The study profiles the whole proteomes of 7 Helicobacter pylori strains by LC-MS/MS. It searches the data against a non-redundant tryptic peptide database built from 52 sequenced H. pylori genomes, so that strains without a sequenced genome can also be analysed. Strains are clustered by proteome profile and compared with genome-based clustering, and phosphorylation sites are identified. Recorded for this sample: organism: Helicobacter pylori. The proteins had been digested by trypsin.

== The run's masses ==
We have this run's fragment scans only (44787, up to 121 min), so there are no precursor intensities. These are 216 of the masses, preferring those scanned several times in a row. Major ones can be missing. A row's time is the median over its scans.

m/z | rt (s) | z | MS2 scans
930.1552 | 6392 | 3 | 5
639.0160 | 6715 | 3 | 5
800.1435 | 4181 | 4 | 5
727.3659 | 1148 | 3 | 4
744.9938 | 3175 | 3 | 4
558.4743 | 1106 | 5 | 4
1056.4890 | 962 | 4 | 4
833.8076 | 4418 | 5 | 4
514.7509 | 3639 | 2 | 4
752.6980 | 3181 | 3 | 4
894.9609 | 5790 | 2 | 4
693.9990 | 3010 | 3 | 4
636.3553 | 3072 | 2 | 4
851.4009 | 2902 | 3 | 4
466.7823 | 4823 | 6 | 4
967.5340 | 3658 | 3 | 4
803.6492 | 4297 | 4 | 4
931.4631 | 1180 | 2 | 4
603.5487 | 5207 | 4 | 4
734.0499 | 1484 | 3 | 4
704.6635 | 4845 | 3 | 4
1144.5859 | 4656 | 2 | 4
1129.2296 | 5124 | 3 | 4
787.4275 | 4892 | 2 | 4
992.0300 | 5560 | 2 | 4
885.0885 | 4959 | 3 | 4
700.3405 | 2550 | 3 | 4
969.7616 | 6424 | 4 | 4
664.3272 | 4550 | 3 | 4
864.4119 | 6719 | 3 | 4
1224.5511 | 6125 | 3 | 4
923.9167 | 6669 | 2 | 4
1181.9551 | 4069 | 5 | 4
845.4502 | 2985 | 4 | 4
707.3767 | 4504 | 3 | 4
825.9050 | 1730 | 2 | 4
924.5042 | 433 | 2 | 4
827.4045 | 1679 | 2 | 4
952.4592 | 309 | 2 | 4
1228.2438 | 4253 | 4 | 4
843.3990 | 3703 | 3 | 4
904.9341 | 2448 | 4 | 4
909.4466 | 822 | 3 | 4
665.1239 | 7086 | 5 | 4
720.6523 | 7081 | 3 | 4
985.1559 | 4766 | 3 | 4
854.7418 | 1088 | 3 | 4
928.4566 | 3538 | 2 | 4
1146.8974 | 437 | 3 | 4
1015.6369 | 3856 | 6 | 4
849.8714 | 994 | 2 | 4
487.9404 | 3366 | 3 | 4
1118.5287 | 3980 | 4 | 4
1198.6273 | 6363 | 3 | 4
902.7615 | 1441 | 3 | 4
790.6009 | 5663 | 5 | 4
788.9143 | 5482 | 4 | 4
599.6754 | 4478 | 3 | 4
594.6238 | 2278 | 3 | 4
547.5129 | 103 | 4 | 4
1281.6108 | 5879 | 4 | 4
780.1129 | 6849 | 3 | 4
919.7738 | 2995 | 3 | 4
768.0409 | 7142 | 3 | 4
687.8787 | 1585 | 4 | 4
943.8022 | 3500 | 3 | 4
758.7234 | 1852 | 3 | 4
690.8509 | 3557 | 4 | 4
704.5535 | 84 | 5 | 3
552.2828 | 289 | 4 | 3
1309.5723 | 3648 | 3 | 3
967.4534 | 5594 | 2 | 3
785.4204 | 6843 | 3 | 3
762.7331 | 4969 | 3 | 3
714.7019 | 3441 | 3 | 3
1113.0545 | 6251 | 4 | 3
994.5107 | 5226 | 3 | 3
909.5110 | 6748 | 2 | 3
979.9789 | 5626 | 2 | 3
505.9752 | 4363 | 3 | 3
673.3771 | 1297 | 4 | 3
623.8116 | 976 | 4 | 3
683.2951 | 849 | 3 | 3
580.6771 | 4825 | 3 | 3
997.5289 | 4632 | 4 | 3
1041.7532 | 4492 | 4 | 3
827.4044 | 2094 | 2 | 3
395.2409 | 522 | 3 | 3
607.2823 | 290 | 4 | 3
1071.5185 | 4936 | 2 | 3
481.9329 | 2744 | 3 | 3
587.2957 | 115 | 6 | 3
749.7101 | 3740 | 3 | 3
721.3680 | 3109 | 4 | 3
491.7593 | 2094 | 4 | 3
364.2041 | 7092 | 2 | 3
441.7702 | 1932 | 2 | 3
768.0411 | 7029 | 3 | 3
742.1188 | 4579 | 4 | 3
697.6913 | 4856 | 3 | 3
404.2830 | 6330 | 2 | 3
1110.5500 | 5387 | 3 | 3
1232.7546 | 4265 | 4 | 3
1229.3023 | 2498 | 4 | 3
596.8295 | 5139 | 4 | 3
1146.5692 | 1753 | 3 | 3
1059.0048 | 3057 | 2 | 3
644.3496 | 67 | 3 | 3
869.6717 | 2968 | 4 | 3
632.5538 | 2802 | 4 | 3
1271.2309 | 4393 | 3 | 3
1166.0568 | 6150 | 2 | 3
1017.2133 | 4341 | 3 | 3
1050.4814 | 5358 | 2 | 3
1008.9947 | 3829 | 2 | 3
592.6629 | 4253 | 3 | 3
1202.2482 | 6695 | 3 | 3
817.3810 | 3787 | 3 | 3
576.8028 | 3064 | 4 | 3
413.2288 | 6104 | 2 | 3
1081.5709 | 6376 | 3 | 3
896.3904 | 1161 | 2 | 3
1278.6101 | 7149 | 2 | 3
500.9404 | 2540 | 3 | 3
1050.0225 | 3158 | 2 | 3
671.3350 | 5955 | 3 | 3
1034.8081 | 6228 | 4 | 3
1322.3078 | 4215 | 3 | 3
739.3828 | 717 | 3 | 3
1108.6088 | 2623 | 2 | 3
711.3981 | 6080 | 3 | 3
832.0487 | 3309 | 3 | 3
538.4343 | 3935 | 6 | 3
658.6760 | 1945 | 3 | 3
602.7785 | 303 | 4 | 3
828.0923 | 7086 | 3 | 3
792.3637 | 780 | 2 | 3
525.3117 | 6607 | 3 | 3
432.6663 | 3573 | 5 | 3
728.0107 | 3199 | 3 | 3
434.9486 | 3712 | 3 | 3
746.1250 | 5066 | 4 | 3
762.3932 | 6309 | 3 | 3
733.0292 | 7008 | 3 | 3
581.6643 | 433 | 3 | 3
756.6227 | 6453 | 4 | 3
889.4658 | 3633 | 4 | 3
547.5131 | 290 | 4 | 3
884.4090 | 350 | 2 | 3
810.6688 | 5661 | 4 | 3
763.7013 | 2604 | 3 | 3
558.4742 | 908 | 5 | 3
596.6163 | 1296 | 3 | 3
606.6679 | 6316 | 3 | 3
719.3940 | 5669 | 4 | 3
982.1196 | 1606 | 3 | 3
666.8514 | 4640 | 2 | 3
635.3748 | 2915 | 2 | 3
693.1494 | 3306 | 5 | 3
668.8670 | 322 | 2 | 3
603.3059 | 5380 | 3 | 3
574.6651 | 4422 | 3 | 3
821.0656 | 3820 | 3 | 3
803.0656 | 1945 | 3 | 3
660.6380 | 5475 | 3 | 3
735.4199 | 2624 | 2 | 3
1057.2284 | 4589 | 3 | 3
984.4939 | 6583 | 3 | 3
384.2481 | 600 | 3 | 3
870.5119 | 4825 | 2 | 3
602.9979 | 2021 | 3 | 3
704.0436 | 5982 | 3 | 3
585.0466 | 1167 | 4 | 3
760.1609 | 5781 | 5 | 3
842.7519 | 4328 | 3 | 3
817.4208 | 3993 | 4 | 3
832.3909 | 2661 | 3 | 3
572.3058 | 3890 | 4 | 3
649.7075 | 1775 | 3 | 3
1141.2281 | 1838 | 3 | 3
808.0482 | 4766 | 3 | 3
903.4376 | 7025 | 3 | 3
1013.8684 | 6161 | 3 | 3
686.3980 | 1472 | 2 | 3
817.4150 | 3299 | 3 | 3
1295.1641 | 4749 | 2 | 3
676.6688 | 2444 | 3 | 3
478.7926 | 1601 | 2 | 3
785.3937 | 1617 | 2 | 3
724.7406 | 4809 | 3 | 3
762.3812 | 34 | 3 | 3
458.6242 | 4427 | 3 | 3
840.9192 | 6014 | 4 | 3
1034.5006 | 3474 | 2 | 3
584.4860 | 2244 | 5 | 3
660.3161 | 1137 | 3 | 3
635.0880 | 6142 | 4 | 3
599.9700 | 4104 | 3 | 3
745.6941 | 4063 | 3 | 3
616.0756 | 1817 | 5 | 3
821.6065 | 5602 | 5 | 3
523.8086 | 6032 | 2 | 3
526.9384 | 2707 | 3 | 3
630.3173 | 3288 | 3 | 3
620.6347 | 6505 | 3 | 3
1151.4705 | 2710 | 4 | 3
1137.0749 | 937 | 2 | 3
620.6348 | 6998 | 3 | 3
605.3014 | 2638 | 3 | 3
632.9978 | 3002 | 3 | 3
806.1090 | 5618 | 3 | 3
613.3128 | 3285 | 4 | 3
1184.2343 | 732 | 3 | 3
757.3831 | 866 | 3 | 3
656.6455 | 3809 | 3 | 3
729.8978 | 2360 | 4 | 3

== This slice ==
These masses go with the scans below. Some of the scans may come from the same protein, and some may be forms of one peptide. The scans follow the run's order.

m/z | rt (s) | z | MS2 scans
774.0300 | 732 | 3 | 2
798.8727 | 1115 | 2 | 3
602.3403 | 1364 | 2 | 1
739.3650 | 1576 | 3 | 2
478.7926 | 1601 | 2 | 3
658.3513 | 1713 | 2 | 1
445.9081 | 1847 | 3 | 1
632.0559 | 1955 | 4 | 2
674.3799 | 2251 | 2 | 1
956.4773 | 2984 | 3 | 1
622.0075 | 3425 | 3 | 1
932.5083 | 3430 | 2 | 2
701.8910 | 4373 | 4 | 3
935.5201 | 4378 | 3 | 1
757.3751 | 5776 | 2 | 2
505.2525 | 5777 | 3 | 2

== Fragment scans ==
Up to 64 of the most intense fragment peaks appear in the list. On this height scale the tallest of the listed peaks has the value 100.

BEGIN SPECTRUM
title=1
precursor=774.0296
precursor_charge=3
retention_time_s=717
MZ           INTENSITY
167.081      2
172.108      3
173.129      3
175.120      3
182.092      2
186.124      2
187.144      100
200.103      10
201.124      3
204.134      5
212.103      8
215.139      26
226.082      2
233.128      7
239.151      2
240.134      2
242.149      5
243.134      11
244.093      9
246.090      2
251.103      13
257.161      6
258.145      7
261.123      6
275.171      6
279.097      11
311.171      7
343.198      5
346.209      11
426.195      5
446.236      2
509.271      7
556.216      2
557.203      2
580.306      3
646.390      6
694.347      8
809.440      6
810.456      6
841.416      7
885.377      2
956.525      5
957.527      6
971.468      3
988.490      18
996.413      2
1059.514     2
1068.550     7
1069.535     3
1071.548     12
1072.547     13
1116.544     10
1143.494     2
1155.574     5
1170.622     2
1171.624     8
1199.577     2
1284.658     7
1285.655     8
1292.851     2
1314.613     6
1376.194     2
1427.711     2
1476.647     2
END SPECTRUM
Best match: TLQAMNELNMGEFFNAYAQK (probable, 90%)
Source protein: Urease accessory protein UreF (ureF, A0A6F8EFB2)
Marked peaks: 172.108 -> internal QA-CO, 187.144 -> a2, 200.103 -> internal QA, 215.139 -> b2, 226.082 -> internal NE-H2O, 242.149 -> internal LQ, 243.134 -> internal EL, 244.093 -> internal NE, 246.090 -> internal MN, 257.161 -> y2-H2O, 258.145 -> y2-NH3, 275.171 -> y2, 343.198 -> b3, 346.209 -> y3, 509.271 -> y4, 580.306 -> y5, 694.347 -> y6, 841.416 -> y7, 971.468 -> y8-NH3, 988.490 -> y8

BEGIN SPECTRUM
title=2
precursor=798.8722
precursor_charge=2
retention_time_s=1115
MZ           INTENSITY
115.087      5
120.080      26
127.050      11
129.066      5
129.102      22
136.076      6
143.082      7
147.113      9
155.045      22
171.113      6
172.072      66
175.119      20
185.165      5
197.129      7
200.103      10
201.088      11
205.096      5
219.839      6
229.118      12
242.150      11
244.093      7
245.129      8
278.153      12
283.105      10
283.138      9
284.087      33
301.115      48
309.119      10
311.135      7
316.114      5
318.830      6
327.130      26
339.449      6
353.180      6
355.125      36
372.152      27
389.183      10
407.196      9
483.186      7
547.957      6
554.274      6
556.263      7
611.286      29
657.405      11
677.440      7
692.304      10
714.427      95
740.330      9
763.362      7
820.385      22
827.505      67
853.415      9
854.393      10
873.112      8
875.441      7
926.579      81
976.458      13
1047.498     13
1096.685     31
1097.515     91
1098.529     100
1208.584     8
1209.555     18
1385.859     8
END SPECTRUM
Best match: GNEAQPFLEGFEMK (secure, 99%)
Source protein: a variant or close relative of Poly E-rich protein (HGK51_01640, A0ABD7CB17)
Marked peaks: 120.080 -> immonium F, 129.102 -> y1-H2O, 147.113 -> y1, 155.045 -> b2-NH3, 172.072 -> b2, 278.153 -> y2, 283.105 -> b3-H2O, 284.087 -> b3-NH3, 301.115 -> b3, 355.125 -> b4-NH3, 372.152 -> b4, 389.183 -> y3-H2O, 407.196 -> y3, 483.186 -> b5-NH3, 611.286 -> y5, 740.330 -> y6, 853.415 -> y7

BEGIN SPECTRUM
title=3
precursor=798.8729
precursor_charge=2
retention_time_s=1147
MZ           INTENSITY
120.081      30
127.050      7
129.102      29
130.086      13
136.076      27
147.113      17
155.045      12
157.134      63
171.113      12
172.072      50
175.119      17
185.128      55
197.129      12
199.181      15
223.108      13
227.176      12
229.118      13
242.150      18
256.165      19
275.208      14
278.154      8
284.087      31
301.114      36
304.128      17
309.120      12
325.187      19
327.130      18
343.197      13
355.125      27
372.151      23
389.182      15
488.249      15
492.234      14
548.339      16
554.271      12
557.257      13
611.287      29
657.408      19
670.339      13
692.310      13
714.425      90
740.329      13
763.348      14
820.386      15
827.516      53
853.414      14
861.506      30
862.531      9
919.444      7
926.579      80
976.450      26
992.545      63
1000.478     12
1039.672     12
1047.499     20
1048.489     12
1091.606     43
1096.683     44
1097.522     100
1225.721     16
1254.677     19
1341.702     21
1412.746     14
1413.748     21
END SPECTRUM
Same precursor as scan 2. Recurring here: that scan's b2, b3, b4, y1, y2, y5, y6 and y7.
Best match: GNEAQPFLEGFEMK (secure, 99%)
Source protein: a variant or close relative of Poly E-rich protein (HGK51_01640, A0ABD7CB17)
Marked peaks: 120.081 -> immonium F, 129.102 -> y1-H2O, 130.086 -> y1-NH3, 147.113 -> y1, 155.045 -> b2-NH3, 172.072 -> b2, 278.154 -> y2, 284.087 -> b3-NH3, 301.114 -> b3, 355.125 -> b4-NH3, 372.151 -> b4, 389.182 -> y3-H2O, 492.234 -> y8-NH3 2+, 611.287 -> y5, 740.329 -> y6, 853.414 -> y7, 1000.478 -> y8

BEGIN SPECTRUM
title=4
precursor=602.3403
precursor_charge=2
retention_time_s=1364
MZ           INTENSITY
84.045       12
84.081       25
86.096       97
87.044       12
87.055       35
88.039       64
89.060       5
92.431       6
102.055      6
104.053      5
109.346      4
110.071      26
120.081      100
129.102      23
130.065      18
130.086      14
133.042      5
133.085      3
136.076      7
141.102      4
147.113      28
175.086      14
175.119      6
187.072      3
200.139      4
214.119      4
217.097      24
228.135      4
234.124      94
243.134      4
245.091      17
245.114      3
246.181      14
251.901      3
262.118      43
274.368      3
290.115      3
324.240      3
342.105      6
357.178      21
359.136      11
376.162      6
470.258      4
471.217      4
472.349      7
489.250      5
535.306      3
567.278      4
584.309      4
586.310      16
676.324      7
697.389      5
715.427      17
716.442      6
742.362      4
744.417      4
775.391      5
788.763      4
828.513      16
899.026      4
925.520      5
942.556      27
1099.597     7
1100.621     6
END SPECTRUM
Best match: NFNINELIVK (uncertain, 50%) / NFNINELLVK (uncertain, 50%)
The I/L forms fit the peaks equally well.
Source protein: Vacuolating cytotoxin autotransporter (vacA, A0A286P1C3)
Marked peaks (top candidate): 84.045 -> immonium E-H2O, 84.081 -> immonium K-NH3, 86.096 -> immonium L/I, 87.055 -> a1, 102.055 -> immonium E, 120.081 -> immonium F, 129.102 -> y1-H2O, 130.086 -> y1-NH3, 147.113 -> y1, 200.139 -> internal NI-CO, 228.135 -> internal NI, 234.124 -> a2, 243.134 -> internal EL, 245.091 -> b2-NH3, 246.181 -> y2, 262.118 -> b2, 357.178 -> internal INE, 359.136 -> b3-NH3, 376.162 -> b3, 470.258 -> internal INEL, 471.217 -> internal NINE, 472.349 -> y4, 489.250 -> b4, 715.427 -> y6, 716.442 -> y6 iso1, 828.513 -> y7, 942.556 -> y8

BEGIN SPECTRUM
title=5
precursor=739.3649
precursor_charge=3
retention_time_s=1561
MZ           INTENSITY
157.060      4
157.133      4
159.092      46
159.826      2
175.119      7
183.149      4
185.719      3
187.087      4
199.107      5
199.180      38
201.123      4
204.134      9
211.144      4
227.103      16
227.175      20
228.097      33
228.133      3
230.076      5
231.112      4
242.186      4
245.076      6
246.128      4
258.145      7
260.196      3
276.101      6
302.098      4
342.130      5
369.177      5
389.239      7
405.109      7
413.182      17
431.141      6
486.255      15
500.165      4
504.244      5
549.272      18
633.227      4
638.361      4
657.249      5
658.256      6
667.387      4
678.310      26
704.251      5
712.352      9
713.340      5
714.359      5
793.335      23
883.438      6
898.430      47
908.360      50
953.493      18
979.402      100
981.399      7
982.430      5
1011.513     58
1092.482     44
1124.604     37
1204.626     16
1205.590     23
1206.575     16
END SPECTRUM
Best match: LKEDPEWILIADDEC[+57.0215]LEK (uncertain, 50%) / LKEDPEWLLIADDEC[+57.0215]LEK (uncertain, 50%)
The I/L forms fit the peaks equally well.
Source protein: Poly E-rich protein (HGK51_01640, A0ABD7CB17)
Marked peaks (top candidate): 159.092 -> immonium W, 199.107 -> internal PE-CO, 199.180 -> internal IL-CO, 227.103 -> internal PE, 227.175 -> internal IL, 242.186 -> b2, 245.076 -> internal ED, 258.145 -> y2-H2O, 302.098 -> internal ADD, 342.130 -> internal EDP, 389.239 -> y3, 405.109 -> internal DEC[+57.0215], 413.182 -> internal PEW, 431.141 -> internal ADDE, 486.255 -> b4, 549.272 -> y4, 678.310 -> y5, 712.352 -> b6, 793.335 -> y6, 898.430 -> b7, 908.360 -> y7, 979.402 -> y8, 1011.513 -> b8, 1092.482 -> y9, 1124.604 -> b9

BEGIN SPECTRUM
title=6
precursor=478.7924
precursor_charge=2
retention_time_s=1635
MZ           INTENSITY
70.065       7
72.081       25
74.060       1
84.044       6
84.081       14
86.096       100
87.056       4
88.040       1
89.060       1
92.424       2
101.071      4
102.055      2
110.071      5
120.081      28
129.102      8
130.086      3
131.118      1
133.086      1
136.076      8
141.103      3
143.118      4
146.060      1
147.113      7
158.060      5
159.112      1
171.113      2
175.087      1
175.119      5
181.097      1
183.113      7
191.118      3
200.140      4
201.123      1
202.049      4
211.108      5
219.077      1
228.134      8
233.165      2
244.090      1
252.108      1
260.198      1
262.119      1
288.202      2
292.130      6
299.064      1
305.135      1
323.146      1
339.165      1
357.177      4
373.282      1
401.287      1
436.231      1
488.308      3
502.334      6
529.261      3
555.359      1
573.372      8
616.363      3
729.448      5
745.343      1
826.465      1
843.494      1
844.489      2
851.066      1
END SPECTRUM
Best match: LNEINIIK (uncertain, 45%) / LNLQDLLK (outside chance, 35%) / NLLQDILK (outside chance, 5%)
More than one peptide fits the precursor and some of the fragments.
Marked peaks (top candidate): 84.044 -> immonium E-H2O, 84.081 -> immonium K-NH3, 86.096 -> immonium L/I, 87.056 -> immonium N, 102.055 -> immonium E, 129.102 -> y1-H2O, 130.086 -> y1-NH3, 147.113 -> y1, 200.140 -> a2, 211.108 -> b2-NH3, 228.134 -> b2, 244.090 -> internal NE, 260.198 -> y2, 339.165 -> b3-H2O, 357.177 -> b3, 373.282 -> y3, 729.448 -> y6, 826.465 -> y7-NH3, 843.494 -> y7

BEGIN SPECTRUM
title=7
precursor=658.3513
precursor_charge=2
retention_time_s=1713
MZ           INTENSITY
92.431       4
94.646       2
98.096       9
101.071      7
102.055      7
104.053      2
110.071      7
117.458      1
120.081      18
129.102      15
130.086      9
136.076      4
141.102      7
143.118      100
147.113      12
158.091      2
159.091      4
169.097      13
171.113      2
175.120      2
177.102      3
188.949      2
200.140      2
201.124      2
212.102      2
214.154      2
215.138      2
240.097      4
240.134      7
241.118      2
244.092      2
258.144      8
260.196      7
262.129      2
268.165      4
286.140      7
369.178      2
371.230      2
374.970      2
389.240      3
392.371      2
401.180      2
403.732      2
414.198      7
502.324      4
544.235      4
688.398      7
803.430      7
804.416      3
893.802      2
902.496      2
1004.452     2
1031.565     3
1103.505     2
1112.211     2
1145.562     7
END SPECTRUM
Best match: [+57.0215]-LDQVDWLELK (probable, 90%)
Source protein: Poly E-rich protein (HGK51_01640, A0ABD7CB17)
Marked peaks: 101.071 -> immonium Q, 102.055 -> immonium E, 129.102 -> y1-H2O, 130.086 -> y1-NH3, 143.118 -> a1, 147.113 -> y1, 159.091 -> immonium W, 171.113 -> b1, 244.092 -> internal DQ, 258.144 -> a2, 260.196 -> y2, 286.140 -> b2, 371.230 -> y3-H2O, 389.240 -> y3, 401.180 -> internal VDW, 414.198 -> b3, 502.324 -> y4, 544.235 -> internal DWLE, 688.398 -> y5, 803.430 -> y6, 902.496 -> y7

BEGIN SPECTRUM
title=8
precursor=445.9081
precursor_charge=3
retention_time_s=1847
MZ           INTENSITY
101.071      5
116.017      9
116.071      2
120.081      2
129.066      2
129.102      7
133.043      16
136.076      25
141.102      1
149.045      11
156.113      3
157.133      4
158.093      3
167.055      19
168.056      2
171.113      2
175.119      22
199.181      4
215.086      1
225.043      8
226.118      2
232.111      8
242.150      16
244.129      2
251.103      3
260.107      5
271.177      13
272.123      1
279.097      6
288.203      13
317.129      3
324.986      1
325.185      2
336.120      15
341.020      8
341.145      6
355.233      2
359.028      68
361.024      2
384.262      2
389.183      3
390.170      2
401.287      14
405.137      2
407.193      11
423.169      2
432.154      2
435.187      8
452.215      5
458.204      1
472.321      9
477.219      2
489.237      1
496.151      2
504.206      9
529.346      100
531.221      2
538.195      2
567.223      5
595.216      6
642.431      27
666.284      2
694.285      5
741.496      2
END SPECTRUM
Best match: YDGVC[+57.0215]VLGAIIR (secure, 99%)
Source protein: 6,7-dimethyl-8-ribityllumazine synthase (ribH, A0A6F8EW73)
Marked peaks: 101.071 -> internal GA-CO, 129.066 -> internal GA, 133.043 -> immonium C(cam), 136.076 -> immonium Y, 158.093 -> y1-NH3, 171.113 -> internal LG, 175.119 -> y1, 232.111 -> internal VC[+57.0215]-CO, 242.150 -> internal LGA, 251.103 -> a2, 260.107 -> internal VC[+57.0215], 271.177 -> y2-NH3, 272.123 -> internal DGV, 279.097 -> b2, 288.203 -> y2, 317.129 -> internal GVC[+57.0215], 336.120 -> b3, 355.233 -> internal LGAI, 384.262 -> y3-NH3, 401.287 -> y3, 407.193 -> a4, 432.154 -> internal DGVC[+57.0215], 435.187 -> b4, 472.321 -> y4, 529.346 -> y5, 567.223 -> a5, 595.216 -> b5, 642.431 -> y6, 666.284 -> a6, 694.285 -> b6, 741.496 -> y7

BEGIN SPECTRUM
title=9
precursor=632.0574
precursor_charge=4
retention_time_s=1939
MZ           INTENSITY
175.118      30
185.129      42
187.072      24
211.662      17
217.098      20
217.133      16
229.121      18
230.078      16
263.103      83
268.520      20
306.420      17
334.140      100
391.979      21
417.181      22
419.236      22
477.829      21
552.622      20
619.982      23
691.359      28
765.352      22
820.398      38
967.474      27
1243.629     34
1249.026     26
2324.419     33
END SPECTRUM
Best match: ALFDALPC[+57.0215]EHQYLFEDC[+57.0215]LKR (probable, 90%)
Source protein: Flavin-dependent thymidylate synthase (thyX, A0AAE7P780)
Marked peaks: 175.118 -> y1, 185.129 -> b2, 334.140 -> internal FDA, 691.359 -> y5, 820.398 -> y6, 967.474 -> y7, 1243.629 -> y9

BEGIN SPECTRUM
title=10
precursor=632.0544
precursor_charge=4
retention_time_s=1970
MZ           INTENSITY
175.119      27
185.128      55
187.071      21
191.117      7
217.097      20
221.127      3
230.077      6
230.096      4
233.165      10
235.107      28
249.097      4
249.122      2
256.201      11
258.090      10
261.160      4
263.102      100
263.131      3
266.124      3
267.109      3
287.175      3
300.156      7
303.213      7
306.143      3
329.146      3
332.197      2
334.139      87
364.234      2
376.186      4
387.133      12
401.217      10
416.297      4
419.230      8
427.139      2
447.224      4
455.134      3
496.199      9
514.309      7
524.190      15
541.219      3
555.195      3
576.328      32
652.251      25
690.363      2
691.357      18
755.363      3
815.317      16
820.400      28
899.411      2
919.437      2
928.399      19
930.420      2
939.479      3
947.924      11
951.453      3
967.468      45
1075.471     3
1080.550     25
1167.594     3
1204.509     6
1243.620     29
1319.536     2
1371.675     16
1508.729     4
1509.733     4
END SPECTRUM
Same precursor as scan 9. Shared peaks include scan 9's b2, y1, y5, y6, y7 and y9.
Best match: ALFDALPC[+57.0215]EHQYLFEDC[+57.0215]LKR (secure, 99%)
Source protein: Flavin-dependent thymidylate synthase (thyX, A0AAE7P780)
Marked peaks: 175.119 -> y1, 185.128 -> b2, 300.156 -> internal DAL, 303.213 -> y2, 332.197 -> b3, 334.139 -> internal FDA, 376.186 -> internal LFD, 387.133 -> internal PC[+57.0215]E, 416.297 -> y3, 419.230 -> a4, 427.139 -> internal C[+57.0215]EH, 447.224 -> b4, 524.190 -> internal PC[+57.0215]EH, 555.195 -> internal C[+57.0215]EHQ, 576.328 -> y4, 652.251 -> internal PC[+57.0215]EHQ, 691.357 -> y5, 815.317 -> internal PC[+57.0215]EHQY, 820.400 -> y6, 899.411 -> y13 2+, 947.924 -> y14 2+, 967.468 -> y7, 1080.550 -> y8, 1243.620 -> y9, 1371.675 -> y10, 1508.729 -> y11, 1509.733 -> y11 iso1

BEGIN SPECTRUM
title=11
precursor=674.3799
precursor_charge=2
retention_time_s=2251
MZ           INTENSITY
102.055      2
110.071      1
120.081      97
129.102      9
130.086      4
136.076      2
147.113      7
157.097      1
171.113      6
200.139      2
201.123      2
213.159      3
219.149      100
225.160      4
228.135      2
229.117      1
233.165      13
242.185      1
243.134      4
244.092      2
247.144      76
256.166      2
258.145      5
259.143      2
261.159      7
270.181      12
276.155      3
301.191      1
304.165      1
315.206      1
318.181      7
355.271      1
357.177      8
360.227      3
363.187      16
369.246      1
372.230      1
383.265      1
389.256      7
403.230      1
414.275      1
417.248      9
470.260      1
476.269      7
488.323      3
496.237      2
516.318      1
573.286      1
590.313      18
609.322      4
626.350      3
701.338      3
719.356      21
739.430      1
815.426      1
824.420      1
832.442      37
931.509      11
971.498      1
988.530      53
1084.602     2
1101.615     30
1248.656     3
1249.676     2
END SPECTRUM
Best match: VFLGVLENLSEK (secure, 99%)
Source protein: Succinyl-diaminopimelate desuccinylase (dapE, A0AAE7PE17)
Marked peaks: 102.055 -> immonium E, 120.081 -> immonium F, 129.102 -> y1-H2O, 130.086 -> y1-NH3, 147.113 -> y1, 157.097 -> internal GV, 171.113 -> internal LG, 200.139 -> internal NL-CO, 201.123 -> internal LS, 213.159 -> internal VL, 219.149 -> a2, 228.135 -> internal NL, 233.165 -> internal FL-CO, 243.134 -> internal LE, 244.092 -> internal EN, 247.144 -> b2, 258.145 -> y2-H2O, 259.143 -> y2-H2O iso1, 261.159 -> internal FL, 270.181 -> internal LGV, 276.155 -> y2, 318.181 -> internal FLG, 357.177 -> internal LEN, 360.227 -> b3, 363.187 -> y3, 383.265 -> internal LGVL, 389.256 -> a4, 417.248 -> b4, 470.260 -> internal LENL, 476.269 -> y4, 488.323 -> a5, 516.318 -> b5, 573.286 -> y5-NH3, 590.313 -> y5, 719.356 -> y6, 832.442 -> y7, 931.509 -> y8, 971.498 -> y9-NH3, 988.530 -> y9, 1101.615 -> y10

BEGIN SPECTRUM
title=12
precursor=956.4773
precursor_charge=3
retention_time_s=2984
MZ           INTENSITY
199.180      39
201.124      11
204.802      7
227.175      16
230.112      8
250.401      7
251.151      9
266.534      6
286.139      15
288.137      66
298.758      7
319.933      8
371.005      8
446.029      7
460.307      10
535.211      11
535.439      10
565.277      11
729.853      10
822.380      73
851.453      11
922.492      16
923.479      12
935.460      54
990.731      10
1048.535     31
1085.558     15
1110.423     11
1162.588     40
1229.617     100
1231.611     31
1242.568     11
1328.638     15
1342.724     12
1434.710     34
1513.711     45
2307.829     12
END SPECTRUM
Best match: IIGYENASLGTNSISNANLIEQFNER (uncertain, 45%) / IIGYENASLGTNSISNANLLEQFNER (uncertain, 45%)
The I/L forms fit the peaks equally well.
Source protein: Vacuolating cytotoxin autotransporter (vacA, A0A286P1C3)
Marked peaks (top candidate): 199.180 -> a2, 227.175 -> b2, 565.277 -> y4, 822.380 -> y6, 935.460 -> y7, 1048.535 -> y8, 1162.588 -> y9, 1434.710 -> y12
Further peaks fit a co-eluting peptide: MGVLGQDQYAFEDLSLK [z=2] - 288.137 -> b3, 460.307 -> y4, 851.453 -> y7, 922.492 -> y8, 1085.558 -> y9, 1328.638 -> y11, 1513.711 -> y13

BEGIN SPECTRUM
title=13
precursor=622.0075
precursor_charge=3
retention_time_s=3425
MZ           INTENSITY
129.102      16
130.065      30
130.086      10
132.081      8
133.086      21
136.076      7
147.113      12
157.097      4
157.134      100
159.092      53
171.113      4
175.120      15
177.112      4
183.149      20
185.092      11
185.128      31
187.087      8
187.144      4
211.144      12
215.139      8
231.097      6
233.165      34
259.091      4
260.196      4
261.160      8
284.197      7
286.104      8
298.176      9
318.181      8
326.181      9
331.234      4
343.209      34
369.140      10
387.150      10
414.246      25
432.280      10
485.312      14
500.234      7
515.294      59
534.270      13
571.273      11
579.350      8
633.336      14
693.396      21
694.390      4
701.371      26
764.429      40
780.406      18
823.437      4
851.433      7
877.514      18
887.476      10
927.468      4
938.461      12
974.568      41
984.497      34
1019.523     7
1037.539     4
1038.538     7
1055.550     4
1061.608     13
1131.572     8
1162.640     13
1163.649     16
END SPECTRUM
Best match: AISDTTLTSPLANFTALK (secure, 99%)
Source protein: Outer membrane protein (HGK51_05195, A0ABD7CDV8)
Marked peaks: 129.102 -> y1-H2O, 130.086 -> y1-NH3, 147.113 -> y1, 157.134 -> a2, 185.128 -> b2, 260.196 -> y2, 298.176 -> internal SPL, 331.234 -> y3, 432.280 -> y4, 571.273 -> b6-H2O, 579.350 -> y5, 693.396 -> y6, 694.390 -> y6 iso1, 764.429 -> y7, 877.514 -> y8, 974.568 -> y9, 1061.608 -> y10, 1162.640 -> y11, 1163.649 -> y11 iso1

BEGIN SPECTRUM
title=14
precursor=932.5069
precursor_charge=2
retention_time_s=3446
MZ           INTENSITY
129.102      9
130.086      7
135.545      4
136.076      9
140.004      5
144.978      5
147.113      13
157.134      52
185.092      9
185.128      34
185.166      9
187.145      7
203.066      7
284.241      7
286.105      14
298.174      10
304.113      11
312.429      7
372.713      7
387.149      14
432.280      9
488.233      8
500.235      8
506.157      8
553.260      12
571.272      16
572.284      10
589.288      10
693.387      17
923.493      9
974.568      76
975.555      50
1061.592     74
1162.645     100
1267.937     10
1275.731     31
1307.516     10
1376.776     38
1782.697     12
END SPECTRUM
The same neutral mass as scan 13, in a different charge state and at about the same time. Recurring here: scan 13's b2, y1, y4, y6, y9, y10 and y11.
Best match: AISDTTLTSPLANFTALK (secure, 99%)
Source protein: Outer membrane protein (HGK51_05195, A0ABD7CDV8)
Marked peaks: 129.102 -> y1-H2O, 130.086 -> y1-NH3, 147.113 -> y1, 157.134 -> a2, 185.092 -> internal SP, 185.128 -> b2, 203.066 -> internal SD, 286.105 -> internal SDT-H2O, 298.174 -> internal SPL, 304.113 -> internal SDT, 432.280 -> y4, 488.233 -> b5, 571.272 -> b6-H2O, 572.284 -> b6-H2O iso1, 589.288 -> b6, 693.387 -> y6, 923.493 -> precursor-H2O 2+, 974.568 -> y9, 1061.592 -> y10, 1162.645 -> y11, 1275.731 -> y12, 1376.776 -> y13

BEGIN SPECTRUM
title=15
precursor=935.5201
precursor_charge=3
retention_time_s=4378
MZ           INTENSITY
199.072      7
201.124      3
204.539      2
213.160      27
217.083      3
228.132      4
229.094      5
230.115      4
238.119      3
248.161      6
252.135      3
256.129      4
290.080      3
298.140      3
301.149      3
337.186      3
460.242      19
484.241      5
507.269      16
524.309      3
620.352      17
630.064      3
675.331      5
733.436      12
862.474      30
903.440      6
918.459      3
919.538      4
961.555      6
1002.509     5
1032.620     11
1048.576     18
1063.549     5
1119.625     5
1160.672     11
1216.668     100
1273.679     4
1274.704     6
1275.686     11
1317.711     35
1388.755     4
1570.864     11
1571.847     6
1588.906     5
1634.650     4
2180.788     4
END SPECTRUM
Best match: LVITNLHAGLGANNVTPASVEIIFNAR (secure, 99%)
Source protein: Succinyl-diaminopimelate desuccinylase (dapE, A0AAE7PE17)
Marked peaks: 201.124 -> internal VT, 213.160 -> b2, 228.132 -> internal NL, 229.094 -> internal NN, 238.119 -> internal PAS-H2O, 256.129 -> internal PAS, 484.241 -> internal PASVE, 507.269 -> y4, 524.309 -> b5-NH3, 620.352 -> y5, 733.436 -> y6, 862.474 -> y7, 919.538 -> b9, 961.555 -> y8, 1032.620 -> b10, 1048.576 -> y9, 1119.625 -> y10, 1160.672 -> b12, 1216.668 -> y11, 1274.704 -> b13, 1317.711 -> y12, 1388.755 -> b14, 1570.864 -> b16-H2O, 1571.847 -> b16-NH3, 1588.906 -> b16

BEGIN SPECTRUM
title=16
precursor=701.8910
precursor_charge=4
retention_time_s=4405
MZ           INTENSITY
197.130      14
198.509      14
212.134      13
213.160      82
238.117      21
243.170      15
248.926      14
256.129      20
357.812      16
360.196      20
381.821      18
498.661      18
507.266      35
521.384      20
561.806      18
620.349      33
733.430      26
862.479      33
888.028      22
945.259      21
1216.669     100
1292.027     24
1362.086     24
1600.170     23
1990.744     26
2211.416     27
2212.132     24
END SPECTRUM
Same neutral mass as scan 15, in a different charge state and at about the same time. The peaks in common include scan 15's b2, y4, y5, y6, y7 and y11.
Best match: LVITNLHAGLGANNVTPASVEIIFNAR (probable, 90%)
Source protein: Succinyl-diaminopimelate desuccinylase (dapE, A0AAE7PE17)
Marked peaks: 213.160 -> b2, 238.117 -> internal PAS-H2O, 256.129 -> internal PAS, 360.196 -> y3, 507.266 -> y4, 620.349 -> y5, 733.430 -> y6, 862.479 -> y7, 1216.669 -> y11

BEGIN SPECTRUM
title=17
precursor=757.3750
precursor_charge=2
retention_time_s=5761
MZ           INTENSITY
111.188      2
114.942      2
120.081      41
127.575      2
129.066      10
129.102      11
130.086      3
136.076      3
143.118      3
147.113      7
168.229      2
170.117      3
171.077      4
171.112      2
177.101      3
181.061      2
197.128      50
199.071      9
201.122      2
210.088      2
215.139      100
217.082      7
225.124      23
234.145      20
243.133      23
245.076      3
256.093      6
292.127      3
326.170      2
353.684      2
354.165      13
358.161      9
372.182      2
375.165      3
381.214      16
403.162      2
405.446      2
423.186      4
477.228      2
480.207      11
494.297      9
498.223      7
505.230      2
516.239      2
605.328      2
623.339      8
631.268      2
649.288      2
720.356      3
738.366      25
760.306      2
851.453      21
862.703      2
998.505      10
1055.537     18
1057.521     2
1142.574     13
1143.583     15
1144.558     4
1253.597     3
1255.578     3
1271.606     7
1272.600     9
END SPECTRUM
Best match: EIESGFIDELFSK (secure, 99%)
Source protein: a variant or close relative of Polyprenyl synthetase family protein (F7218_00695, A0A7K1NYJ3)
Marked peaks: 120.081 -> immonium F, 129.102 -> y1-H2O, 130.086 -> y1-NH3, 147.113 -> y1, 199.071 -> internal ES-H2O, 215.139 -> a2, 217.082 -> internal ES, 225.124 -> b2-H2O, 234.145 -> y2, 243.133 -> b2, 245.076 -> internal DE, 292.127 -> internal SGF, 354.165 -> b3-H2O, 358.161 -> internal IDE, 372.182 -> b3, 381.214 -> y3, 477.228 -> internal ELFS, 494.297 -> y4, 498.223 -> b5-H2O, 505.230 -> internal FIDE, 516.239 -> b5, 605.328 -> y5-H2O, 623.339 -> y5, 720.356 -> y6-H2O, 738.366 -> y6, 851.453 -> y7, 998.505 -> y8, 1055.537 -> y9, 1142.574 -> y10, 1143.583 -> y10 iso1, 1253.597 -> y11-H2O, 1271.606 -> y11, 1272.600 -> y11 iso1

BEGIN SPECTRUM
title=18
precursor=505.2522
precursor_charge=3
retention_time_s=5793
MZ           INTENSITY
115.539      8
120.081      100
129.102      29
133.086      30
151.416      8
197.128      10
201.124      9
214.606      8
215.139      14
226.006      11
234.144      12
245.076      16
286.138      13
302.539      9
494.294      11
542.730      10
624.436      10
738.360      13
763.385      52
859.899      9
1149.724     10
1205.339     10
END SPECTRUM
Same neutral mass as scan 17, in a different charge state. Shared peaks include scan 17's y2, y4 and y6.
Best match: EIESGFIDELFSK (probable, 90%)
Source protein: a variant or close relative of Polyprenyl synthetase family protein (F7218_00695, A0A7K1NYJ3)
Marked peaks: 120.081 -> immonium F, 129.102 -> y1-H2O, 215.139 -> a2, 234.144 -> y2, 494.294 -> y4, 738.360 -> y6

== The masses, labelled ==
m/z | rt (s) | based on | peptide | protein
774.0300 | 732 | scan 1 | TLQAMNELNMGEFFNAYAQK | ureF
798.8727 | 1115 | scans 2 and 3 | GNEAQPFLEGFEMK | a variant or close relative of Poly E-rich protein (A0ABD7CB17)
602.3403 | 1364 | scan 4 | NFNINELIVK (I or L uncertain) | vacA
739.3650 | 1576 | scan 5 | LKEDPEWILIADDEC[+57.0215]LEK (I or L uncertain) | Poly E-rich protein (A0ABD7CB17)
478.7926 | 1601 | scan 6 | LNEINIIK (only a guess) | -
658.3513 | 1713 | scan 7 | [+57.0215]-LDQVDWLELK | Poly E-rich protein (A0ABD7CB17)
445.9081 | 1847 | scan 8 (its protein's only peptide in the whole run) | YDGVC[+57.0215]VLGAIIR | ribH (rests on one peptide)
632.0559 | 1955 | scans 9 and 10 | ALFDALPC[+57.0215]EHQYLFEDC[+57.0215]LKR | thyX
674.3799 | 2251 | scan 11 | VFLGVLENLSEK | dapE
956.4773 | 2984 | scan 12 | IIGYENASLGTNSISNANLIEQFNER (I or L uncertain) | vacA
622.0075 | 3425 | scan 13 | AISDTTLTSPLANFTALK | Outer membrane protein (A0ABD7CDV8)
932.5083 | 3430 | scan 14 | AISDTTLTSPLANFTALK | Outer membrane protein (A0ABD7CDV8)
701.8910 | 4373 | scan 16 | LVITNLHAGLGANNVTPASVEIIFNAR | dapE
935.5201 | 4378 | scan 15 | LVITNLHAGLGANNVTPASVEIIFNAR | dapE
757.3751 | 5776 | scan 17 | EIESGFIDELFSK | a variant or close relative of Polyprenyl synthetase family protein (A0A7K1NYJ3)
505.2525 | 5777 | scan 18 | EIESGFIDELFSK | a variant or close relative of Polyprenyl synthetase family protein (A0A7K1NYJ3)

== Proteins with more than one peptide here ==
- Scans 2, 3, 5 and 7: 3 peptides of Poly E-rich protein (HGK51_01640, A0ABD7CB17) or of its close relatives.
- Scans 4 and 12: 2 peptides of Vacuolating cytotoxin autotransporter (vacA, A0A286P1C3). These scans cover residues 552-561 and 741-766 of its 1296 residues.
- Scans 11, 15 and 16: 2 peptides of Succinyl-diaminopimelate desuccinylase (dapE, A0AAE7PE17). These scans cover residues 249-275 and 382-393 of its 393 residues.